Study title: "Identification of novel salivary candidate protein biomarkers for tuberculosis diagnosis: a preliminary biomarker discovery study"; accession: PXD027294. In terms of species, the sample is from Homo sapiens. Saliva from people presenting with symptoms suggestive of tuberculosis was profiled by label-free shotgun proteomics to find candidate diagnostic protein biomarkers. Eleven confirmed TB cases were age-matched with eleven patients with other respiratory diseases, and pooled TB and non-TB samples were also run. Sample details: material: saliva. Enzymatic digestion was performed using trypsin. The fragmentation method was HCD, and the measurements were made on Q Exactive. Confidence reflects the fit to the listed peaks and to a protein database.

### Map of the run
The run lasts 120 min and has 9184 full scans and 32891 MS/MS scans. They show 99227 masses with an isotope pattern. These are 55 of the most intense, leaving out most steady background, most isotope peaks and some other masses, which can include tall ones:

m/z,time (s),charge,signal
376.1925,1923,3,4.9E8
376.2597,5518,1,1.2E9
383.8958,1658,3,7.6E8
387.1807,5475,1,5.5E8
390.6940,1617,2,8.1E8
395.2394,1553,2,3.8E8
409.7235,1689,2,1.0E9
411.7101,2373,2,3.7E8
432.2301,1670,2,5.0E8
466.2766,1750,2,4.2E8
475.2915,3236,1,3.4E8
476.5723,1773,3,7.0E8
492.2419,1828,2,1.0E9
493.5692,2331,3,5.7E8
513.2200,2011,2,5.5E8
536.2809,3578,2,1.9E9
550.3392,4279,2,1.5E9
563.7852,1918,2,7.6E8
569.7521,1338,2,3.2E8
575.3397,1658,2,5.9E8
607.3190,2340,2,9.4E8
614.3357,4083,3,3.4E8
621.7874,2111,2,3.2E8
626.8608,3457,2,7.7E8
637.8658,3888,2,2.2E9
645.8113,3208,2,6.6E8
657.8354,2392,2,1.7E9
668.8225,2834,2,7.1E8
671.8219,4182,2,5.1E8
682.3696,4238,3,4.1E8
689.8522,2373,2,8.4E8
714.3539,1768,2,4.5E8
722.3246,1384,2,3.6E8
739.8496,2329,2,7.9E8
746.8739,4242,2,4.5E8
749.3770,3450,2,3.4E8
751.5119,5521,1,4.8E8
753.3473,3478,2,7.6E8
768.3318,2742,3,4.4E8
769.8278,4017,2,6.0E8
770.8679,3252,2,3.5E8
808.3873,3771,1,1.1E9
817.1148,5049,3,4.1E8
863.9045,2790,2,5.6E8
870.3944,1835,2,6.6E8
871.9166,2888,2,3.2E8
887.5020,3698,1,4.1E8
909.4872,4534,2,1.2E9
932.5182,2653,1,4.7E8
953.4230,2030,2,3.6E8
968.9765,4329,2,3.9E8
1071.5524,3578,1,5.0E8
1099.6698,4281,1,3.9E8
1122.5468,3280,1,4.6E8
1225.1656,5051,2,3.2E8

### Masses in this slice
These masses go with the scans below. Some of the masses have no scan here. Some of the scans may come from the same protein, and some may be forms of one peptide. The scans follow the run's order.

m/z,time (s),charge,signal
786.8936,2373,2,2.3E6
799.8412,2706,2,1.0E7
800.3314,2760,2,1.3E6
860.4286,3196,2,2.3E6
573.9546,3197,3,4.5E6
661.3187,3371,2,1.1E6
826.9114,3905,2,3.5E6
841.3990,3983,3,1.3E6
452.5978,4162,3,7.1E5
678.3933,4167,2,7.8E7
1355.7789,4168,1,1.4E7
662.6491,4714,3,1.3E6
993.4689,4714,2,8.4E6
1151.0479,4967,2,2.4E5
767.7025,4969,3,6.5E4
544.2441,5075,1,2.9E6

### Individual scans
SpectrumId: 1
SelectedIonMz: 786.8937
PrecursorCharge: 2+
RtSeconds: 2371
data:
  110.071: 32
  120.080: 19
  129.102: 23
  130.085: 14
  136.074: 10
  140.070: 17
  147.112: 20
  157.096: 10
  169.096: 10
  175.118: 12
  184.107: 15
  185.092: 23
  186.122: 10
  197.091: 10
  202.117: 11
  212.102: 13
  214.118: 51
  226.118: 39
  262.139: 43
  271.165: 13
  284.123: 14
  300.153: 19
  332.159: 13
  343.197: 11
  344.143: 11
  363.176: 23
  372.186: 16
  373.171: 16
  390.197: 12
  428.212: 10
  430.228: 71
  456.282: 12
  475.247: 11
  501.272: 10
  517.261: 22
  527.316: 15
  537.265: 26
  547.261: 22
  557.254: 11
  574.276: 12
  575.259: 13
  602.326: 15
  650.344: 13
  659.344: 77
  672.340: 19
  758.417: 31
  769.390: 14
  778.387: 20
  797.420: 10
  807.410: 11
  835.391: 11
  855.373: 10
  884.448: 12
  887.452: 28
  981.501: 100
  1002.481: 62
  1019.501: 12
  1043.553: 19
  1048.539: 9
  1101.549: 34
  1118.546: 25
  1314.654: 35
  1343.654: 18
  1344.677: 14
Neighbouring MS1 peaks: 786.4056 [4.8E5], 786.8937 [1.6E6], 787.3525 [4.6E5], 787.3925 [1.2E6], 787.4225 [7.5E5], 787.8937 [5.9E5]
Assignment: QTPQHPSFLFQDK (99%)
Source protein: Galectin-3-binding protein (LGALS3BP, Q08380)
What each peak is:
110.071 H immonium
120.080 F immonium
129.102 y1-H2O
130.085 y1-NH3
147.112 y1
202.117 a2
212.102 b2-H2O
262.139 y2
332.159 internal PSF
363.176 internal PQH
372.186 y3-H2O
373.171 y3-NH3
390.197 y3
537.265 y4
547.261 internal PQHPS
574.276 b5-H2O
575.259 b5-NH3
650.344 y5
672.340 y11++
778.387 parent-NH3++
797.420 y6
884.448 y7
981.501 y8
1019.501 b9-NH3
1101.549 y9-NH3
1118.546 y9
1343.654 y11

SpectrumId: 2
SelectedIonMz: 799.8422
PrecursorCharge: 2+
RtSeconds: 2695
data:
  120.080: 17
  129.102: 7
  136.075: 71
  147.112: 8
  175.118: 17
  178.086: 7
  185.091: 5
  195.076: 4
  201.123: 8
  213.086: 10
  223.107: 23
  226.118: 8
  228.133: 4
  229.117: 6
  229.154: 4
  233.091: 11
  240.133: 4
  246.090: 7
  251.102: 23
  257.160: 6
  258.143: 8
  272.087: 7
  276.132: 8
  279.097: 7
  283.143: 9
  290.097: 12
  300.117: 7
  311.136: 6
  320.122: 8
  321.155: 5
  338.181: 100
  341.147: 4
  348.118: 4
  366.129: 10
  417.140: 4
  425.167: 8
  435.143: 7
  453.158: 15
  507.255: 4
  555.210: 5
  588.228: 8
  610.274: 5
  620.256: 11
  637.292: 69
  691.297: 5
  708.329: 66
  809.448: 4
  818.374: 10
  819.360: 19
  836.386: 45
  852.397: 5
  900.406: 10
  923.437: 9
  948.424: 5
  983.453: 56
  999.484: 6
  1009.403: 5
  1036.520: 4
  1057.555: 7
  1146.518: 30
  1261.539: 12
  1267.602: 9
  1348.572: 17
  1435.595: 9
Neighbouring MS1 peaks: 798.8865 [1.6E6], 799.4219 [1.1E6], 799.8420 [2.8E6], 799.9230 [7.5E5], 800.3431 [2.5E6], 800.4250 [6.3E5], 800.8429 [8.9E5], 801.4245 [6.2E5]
Assignment: YSSDYFQAPSDYR (99%)
Source protein: Galectin-3-binding protein (LGALS3BP, Q08380)
What each peak is:
120.080 F immonium
136.075 Y immonium
175.118 y1
185.091 internal PS
223.107 a2
233.091 b2-H2O
251.102 b2
272.087 internal SSD-H2O
276.132 internal FQ
279.097 internal DY
283.143 internal YF-CO
290.097 internal SSD
300.117 internal PSD
311.136 internal YF
320.122 b3-H2O
321.155 y2-NH3
338.181 y2
348.118 internal SDY-H2O
366.129 internal SDY
425.167 a4
453.158 b4
637.292 y5
691.297 y6-NH3
708.329 y6
818.374 y7-H2O
819.360 y7-NH3
836.386 y7
983.453 y8
1146.518 y9
1261.539 y10
1348.572 y11
1435.595 y12

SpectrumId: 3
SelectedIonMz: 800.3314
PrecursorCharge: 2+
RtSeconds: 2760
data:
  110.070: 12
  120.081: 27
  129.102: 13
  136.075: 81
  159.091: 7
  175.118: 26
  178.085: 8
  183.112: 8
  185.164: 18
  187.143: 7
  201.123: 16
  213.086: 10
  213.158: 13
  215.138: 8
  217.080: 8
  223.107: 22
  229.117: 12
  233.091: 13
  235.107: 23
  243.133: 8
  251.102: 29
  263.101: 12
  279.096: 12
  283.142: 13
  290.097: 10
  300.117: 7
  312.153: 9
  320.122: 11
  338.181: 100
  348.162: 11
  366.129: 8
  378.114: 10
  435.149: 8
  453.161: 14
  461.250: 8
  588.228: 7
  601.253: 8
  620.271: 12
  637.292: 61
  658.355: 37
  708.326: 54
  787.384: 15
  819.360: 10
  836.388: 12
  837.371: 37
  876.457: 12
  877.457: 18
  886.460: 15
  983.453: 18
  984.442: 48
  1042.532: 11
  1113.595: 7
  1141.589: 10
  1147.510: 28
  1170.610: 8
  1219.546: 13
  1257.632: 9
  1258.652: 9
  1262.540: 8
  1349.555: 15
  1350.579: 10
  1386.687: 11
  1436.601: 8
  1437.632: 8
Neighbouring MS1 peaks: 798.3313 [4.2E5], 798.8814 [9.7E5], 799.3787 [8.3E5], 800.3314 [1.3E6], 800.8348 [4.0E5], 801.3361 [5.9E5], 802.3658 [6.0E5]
Relative to scan 2, this peptide measures about 0.98 Da heavier. The peaks in common include that scan's b2, b4, y1, y2, y5 and y6. Shifted by that mass: scan 2's y7 to 837.371, y8 to 984.442, y9 to 1147.510, y10 to 1262.540, y11 to 1349.555.
Assignment: YSSDYFQ(deam)APSDYR (95%)
Source protein: Galectin-3-binding protein (LGALS3BP, Q08380)
What each peak is:
120.081 F immonium
136.075 Y immonium
175.118 y1
223.107 a2
233.091 b2-H2O
251.102 b2
279.096 internal DY
290.097 internal SSD
300.117 internal PSD
320.122 b3-H2O
338.181 y2
366.129 internal SDY
435.149 b4-H2O
453.161 b4
620.271 y5-NH3
637.292 y5
708.326 y6
819.360 y7-H2O
837.371 y7
984.442 y8
1147.510 y9
1262.540 y10
1349.555 y11
1436.601 y12

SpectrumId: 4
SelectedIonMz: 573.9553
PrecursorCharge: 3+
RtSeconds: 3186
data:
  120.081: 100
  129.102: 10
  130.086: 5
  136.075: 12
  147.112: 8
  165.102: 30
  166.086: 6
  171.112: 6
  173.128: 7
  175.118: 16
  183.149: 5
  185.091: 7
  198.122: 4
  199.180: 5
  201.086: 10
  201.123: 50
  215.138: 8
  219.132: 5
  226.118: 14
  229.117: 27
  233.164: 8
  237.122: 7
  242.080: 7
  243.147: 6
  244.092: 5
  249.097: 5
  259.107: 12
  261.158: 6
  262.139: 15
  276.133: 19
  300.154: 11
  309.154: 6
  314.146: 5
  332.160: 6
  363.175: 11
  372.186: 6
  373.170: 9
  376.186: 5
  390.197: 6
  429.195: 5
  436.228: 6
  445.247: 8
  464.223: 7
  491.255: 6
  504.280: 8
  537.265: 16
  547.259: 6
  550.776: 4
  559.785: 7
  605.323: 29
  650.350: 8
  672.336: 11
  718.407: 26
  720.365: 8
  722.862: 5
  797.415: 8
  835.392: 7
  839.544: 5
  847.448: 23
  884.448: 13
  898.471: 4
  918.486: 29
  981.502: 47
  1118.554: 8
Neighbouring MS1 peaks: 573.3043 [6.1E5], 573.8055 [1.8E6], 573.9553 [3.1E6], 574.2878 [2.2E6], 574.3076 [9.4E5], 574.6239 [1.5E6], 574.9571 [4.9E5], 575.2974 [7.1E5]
Relative to scan 1, the neutral mass is about 147.07 Da heavier. Recurring here: scan 1's y3, y4, y5, y6, y7, y8, y9 and y11++.
Assignment: FQTPQHPSFLFQDK (99%)
Source protein: Galectin-3-binding protein (LGALS3BP, Q08380)
What each peak is:
120.081 F immonium
129.102 y1-H2O
130.086 y1-NH3
147.112 y1
259.107 b2-NH3
262.139 y2
276.133 b2
314.146 internal PSF-H2O
332.160 internal PSF
363.175 internal PQH
372.186 y3-H2O
373.170 y3-NH3
390.197 y3
464.223 internal TPQH
491.255 y8++
537.265 y4
547.259 internal PQHPS
550.776 y9-H2O++
559.785 y9++
650.350 y5
672.336 y11++
720.365 internal PSFLFQ
722.862 y12++
797.415 y6
884.448 y7
981.502 y8
1118.554 y9

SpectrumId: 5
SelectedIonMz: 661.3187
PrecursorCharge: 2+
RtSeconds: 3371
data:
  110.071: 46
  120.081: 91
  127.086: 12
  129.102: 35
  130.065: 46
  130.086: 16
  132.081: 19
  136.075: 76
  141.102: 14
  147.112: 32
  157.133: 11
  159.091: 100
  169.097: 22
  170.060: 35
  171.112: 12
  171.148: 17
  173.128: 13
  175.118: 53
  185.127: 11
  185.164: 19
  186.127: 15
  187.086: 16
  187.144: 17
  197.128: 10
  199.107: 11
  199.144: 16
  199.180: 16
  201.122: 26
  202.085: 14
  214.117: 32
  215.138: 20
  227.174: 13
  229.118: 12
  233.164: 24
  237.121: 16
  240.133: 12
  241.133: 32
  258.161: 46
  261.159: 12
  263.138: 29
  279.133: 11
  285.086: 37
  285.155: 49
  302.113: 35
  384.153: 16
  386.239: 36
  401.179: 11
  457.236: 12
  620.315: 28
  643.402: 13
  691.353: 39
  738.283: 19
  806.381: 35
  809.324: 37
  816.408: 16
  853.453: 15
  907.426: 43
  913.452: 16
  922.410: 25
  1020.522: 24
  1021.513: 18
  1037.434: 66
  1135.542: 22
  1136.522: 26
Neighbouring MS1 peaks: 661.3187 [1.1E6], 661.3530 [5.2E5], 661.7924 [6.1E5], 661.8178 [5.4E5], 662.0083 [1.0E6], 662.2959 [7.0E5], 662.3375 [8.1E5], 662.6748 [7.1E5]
Assignment: WDLTDASVVC(cam)R (90%)
Source protein: Galectin-3-binding protein (LGALS3BP, Q08380)
What each peak is:
159.091 W immonium
175.118 y1
302.113 b2
620.315 y5
691.353 y6
806.381 y7
907.426 y8
1020.522 y9
1135.542 y10

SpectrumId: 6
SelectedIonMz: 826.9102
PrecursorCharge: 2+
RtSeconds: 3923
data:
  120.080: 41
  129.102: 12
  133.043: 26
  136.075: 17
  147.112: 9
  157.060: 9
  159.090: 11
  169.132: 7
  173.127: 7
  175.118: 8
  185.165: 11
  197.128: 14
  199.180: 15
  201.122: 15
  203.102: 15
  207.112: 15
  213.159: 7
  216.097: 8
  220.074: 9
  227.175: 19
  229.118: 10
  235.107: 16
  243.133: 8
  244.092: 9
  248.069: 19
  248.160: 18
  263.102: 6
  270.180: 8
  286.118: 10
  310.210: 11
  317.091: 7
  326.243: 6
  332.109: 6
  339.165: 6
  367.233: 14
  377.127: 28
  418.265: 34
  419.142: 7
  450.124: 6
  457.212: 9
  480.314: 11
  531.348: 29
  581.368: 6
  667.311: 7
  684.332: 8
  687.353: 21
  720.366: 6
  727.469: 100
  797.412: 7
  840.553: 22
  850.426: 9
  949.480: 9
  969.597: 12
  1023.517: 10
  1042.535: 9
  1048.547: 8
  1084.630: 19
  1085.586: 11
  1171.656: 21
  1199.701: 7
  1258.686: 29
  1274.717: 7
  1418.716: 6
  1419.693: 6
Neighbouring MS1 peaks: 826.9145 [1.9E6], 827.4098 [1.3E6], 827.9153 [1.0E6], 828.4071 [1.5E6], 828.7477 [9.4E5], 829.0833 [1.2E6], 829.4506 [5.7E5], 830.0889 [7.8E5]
Assignment: FSC(cam)SSDELPVLGLTK (99%)
Source protein: Galectin-3-binding protein (LGALS3BP, Q08380)
What each peak is:
120.080 F immonium
129.102 y1-H2O
133.043 C(cam) immonium
147.112 y1
169.132 internal PV-CO
185.165 internal VL-CO
197.128 internal PV
207.112 a2
213.159 internal VL
220.074 internal SC(cam)-CO
235.107 b2
243.133 internal EL
248.069 internal SC(cam)
248.160 y2
270.180 internal VLG
310.210 internal LPV
332.109 internal SDE
367.233 internal PVLG
377.127 b3-H2O
418.265 y4
419.142 internal SSDE
450.124 internal C(cam)SSD
480.314 internal PVLGL
531.348 y5
581.368 internal PVLGLT
727.469 y7
840.553 y8
969.597 y9
1084.630 y10
1171.656 y11
1258.686 y12
1418.716 y13

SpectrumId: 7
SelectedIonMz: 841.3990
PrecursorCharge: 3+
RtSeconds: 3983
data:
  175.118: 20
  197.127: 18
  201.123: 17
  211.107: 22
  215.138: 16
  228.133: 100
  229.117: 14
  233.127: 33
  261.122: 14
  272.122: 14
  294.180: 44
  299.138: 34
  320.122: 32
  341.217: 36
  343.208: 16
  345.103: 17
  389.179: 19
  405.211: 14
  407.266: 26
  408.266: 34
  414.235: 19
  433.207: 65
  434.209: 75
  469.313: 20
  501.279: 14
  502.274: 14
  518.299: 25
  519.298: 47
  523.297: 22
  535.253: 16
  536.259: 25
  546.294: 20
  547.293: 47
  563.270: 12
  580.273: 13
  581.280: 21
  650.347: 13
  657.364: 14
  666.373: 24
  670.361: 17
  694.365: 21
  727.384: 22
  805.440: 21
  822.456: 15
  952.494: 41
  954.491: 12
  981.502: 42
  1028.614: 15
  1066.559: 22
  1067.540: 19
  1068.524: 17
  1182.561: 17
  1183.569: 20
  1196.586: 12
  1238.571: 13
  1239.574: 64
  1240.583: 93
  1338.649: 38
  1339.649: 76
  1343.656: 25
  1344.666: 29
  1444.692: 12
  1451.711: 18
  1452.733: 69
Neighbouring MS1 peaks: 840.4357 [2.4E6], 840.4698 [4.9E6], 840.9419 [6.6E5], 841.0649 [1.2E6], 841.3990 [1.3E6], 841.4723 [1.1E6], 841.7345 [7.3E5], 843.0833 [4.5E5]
Assignment: YYPYQSFQTPQHPSFLFQDK selected as M+1 (45%); else something else (55%)
Source protein: Galectin-3-binding protein (LGALS3BP, Q08380), if the peptide is right
What each peak is:
299.138 a2
434.209 y7-NH3++
650.347 y5
981.502 y8
1343.656 y11
1344.666 y11 iso1

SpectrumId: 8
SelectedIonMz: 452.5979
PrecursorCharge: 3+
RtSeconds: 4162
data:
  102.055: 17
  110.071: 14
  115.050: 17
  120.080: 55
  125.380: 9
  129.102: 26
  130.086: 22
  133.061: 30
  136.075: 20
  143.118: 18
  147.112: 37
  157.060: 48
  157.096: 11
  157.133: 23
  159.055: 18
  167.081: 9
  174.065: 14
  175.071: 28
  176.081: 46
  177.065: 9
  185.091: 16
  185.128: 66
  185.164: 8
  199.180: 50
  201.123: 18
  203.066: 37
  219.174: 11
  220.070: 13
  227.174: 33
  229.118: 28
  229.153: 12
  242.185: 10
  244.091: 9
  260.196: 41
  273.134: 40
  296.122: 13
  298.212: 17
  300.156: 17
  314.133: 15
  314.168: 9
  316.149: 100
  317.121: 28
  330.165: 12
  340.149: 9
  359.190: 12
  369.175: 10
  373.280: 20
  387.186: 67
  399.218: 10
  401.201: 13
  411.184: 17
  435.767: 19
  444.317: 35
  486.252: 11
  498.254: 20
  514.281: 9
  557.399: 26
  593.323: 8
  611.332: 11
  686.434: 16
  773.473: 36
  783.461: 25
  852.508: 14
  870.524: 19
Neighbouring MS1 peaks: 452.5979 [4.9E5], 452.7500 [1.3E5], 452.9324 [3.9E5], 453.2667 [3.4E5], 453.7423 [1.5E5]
Assignment: SDLAVPSELALLK (99%)
Source protein: Galectin-3-binding protein (LGALS3BP, Q08380)
What each peak is:
102.055 E immonium
129.102 y1-H2O
130.086 y1-NH3
147.112 y1
175.071 a2
203.066 b2
242.185 y2-H2O
260.196 y2
296.122 internal PSE-H2O
298.212 internal LAL
300.156 internal DLA
314.133 internal PSE
314.168 internal ELA
316.149 b3
330.165 internal SEL
359.190 a4
369.175 b4-H2O
373.280 y3
387.186 b4
401.201 internal SELA
435.767 y8++
444.317 y4
486.252 b5
498.254 internal PSELA
557.399 y5
773.473 y7
852.508 y8-H2O
870.524 y8

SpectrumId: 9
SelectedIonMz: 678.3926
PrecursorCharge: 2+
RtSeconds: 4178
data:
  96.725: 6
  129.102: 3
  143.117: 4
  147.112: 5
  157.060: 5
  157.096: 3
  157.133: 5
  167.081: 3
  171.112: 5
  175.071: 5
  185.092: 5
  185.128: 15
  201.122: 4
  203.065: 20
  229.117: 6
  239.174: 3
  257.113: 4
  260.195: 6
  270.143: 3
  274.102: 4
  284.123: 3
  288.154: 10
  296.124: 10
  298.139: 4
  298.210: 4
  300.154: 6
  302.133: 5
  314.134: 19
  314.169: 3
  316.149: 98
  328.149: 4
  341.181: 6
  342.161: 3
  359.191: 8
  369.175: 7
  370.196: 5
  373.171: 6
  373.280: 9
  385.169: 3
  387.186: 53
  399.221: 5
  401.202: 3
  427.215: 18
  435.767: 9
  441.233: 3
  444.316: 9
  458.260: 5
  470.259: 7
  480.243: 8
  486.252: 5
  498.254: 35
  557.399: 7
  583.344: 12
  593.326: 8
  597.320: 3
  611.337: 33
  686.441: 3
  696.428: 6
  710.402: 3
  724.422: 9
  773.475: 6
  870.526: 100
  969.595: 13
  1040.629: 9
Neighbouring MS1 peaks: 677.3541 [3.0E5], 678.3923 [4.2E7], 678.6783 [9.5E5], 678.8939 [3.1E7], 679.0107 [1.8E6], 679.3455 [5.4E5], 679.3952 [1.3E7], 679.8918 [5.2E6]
The same neutral mass as scan 8, at another charge and at about the same time. Shared peaks include scan 8's y1, y2, y3, y4, y5, y7, y8 and y8++.
Assignment: SDLAVPSELALLK (99%)
Source protein: Galectin-3-binding protein (LGALS3BP, Q08380)
What each peak is:
129.102 y1-H2O
143.117 internal AV-CO
147.112 y1
157.096 internal PS-CO
157.133 internal LA-CO
167.081 internal PS-H2O
171.112 internal AV
175.071 a2
185.092 internal PS
185.128 internal LA
201.122 internal DL-CO
203.065 b2
229.117 internal DL
260.195 y2
288.154 a3
296.124 internal PSE-H2O
298.139 b3-H2O
298.210 internal LAL
300.154 internal DLA
314.134 internal PSE
314.169 internal ELA
316.149 b3
359.191 a4
369.175 b4-H2O
373.280 y3
387.186 b4
399.221 internal DLAV
401.202 internal SELA
427.215 internal PSEL
435.767 y8++
444.316 y4
458.260 a5
486.252 b5
498.254 internal PSELA
557.399 y5
611.337 internal PSELAL
686.441 y6
773.475 y7
870.526 y8
969.595 y9
1040.629 y10

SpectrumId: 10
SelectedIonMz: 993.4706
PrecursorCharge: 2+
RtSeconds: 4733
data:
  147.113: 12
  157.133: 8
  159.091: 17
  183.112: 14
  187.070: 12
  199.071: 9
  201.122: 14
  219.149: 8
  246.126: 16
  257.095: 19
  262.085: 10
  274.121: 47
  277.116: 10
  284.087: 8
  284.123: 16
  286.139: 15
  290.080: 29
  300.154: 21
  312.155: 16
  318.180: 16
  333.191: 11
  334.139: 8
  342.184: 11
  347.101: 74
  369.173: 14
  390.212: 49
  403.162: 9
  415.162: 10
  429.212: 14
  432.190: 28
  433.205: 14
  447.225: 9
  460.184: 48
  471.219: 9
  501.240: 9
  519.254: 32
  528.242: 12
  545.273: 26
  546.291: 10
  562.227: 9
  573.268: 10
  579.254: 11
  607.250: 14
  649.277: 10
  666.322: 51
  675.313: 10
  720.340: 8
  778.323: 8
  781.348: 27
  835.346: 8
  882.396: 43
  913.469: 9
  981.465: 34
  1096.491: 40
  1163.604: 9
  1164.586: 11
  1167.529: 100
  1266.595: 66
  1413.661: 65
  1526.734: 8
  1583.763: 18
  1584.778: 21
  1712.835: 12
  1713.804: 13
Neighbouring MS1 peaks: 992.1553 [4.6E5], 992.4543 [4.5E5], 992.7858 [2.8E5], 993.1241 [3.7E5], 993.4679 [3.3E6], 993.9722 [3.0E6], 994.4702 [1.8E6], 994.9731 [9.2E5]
Assignment: LC(cam)EGLFVADVTDFEGWK (99%)
Source protein: Galectin-3-binding protein (LGALS3BP, Q08380)
What each peak is:
147.113 y1
159.091 W immonium
183.112 internal VT-H2O
187.070 internal EG
201.122 internal VT
246.126 a2
262.085 internal C(cam)E-CO
274.121 b2
277.116 internal FE
286.139 internal VAD
290.080 internal C(cam)E
300.154 internal EGL
318.180 internal GLF
333.191 y2
334.139 internal FEG
347.101 internal C(cam)EG
390.212 y3
403.162 b3
432.190 a4
433.205 internal FVAD
447.225 internal EGLF
460.184 b4
501.240 y4-H2O
519.254 y4
545.273 a5
573.268 b5
666.322 y5
720.340 b6
781.348 y6
882.396 y7
981.465 y8
1096.491 y9
1167.529 y10
1266.595 y11
1413.661 y12
1526.734 y13
1583.763 y14
1584.778 y14 iso1

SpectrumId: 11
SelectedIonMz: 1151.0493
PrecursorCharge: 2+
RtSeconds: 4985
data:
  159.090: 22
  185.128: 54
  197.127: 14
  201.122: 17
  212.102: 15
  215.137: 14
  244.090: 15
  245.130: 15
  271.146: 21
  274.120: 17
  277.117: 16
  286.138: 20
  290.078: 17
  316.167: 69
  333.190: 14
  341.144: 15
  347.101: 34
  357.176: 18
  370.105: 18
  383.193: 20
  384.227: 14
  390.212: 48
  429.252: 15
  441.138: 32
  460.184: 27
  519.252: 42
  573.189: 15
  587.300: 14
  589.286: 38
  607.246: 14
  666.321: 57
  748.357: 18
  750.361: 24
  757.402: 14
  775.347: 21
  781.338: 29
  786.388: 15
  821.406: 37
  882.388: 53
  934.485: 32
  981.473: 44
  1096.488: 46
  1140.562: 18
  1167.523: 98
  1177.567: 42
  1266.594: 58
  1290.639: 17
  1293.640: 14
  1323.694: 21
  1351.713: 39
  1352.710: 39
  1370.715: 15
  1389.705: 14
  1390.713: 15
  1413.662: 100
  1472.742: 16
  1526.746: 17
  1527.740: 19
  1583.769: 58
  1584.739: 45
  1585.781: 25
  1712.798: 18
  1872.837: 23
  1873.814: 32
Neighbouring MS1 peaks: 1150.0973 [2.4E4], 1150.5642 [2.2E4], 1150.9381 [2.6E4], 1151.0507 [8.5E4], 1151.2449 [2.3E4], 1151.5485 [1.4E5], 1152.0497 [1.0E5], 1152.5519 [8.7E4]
Compared with scan 10, the neutral mass is about 315.16 Da heavier. Shared peaks include scan 10's y7, y8, y9, y10, y11, y12, y13 and y14. Moved by the same mass: that scan's b2 to 589.286 (b5 here), b4 to 775.347 (b7 here).
Assignment: ALMLC(cam)EGLFVADVTDFEGWK (99%)
Source protein: Galectin-3-binding protein (LGALS3BP, Q08380)
What each peak is:
159.090 W immonium
185.128 b2
201.122 internal VT
245.130 internal LM
274.120 internal LC(cam)
277.117 internal FE
286.138 internal VAD
290.078 internal C(cam)E
316.167 b3
333.190 y2
347.101 internal C(cam)EG
390.212 y3
429.252 b4
460.184 internal LC(cam)EG
519.252 y4
589.286 b5
666.321 y5
775.347 b7
882.388 y7
981.473 y8
1096.488 y9
1167.523 y10
1266.594 y11
1413.662 y12
1526.746 y13
1527.740 y13 iso1
1583.769 y14
1712.798 y15
1872.837 y16

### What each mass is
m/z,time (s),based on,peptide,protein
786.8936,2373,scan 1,QTPQHPSFLFQDK,LGALS3BP
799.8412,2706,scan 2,YSSDYFQAPSDYR,LGALS3BP
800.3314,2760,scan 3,YSSDYFQ(deam)APSDYR,LGALS3BP
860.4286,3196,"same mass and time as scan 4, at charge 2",FQTPQHPSFLFQDK,LGALS3BP
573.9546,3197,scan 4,FQTPQHPSFLFQDK,LGALS3BP
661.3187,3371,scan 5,WDLTDASVVC(cam)R,LGALS3BP
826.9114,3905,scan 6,FSC(cam)SSDELPVLGLTK,LGALS3BP
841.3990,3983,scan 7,YYPYQSFQTPQHPSFLFQDK selected as M+1 (only a guess),"LGALS3BP, if the peptide is right"
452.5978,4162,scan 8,SDLAVPSELALLK,LGALS3BP
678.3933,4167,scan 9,SDLAVPSELALLK,LGALS3BP
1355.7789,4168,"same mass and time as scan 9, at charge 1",SDLAVPSELALLK,LGALS3BP
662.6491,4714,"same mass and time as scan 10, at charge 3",LC(cam)EGLFVADVTDFEGWK,LGALS3BP
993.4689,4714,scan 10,LC(cam)EGLFVADVTDFEGWK,LGALS3BP
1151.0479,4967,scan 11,ALMLC(cam)EGLFVADVTDFEGWK,LGALS3BP
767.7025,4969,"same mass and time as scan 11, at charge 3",ALMLC(cam)EGLFVADVTDFEGWK,LGALS3BP
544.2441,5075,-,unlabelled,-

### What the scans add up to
- Scans 1, 2, 3, 4, 5, 6, 8, 9, 10 and 11: 8 peptides of Galectin-3-binding protein (LGALS3BP, Q08380). These scans cover residues 53-63, 311-323, 442-454, 461-474, 494-508 and 522-541 of its 585 residues. Scan 7 may belong here too.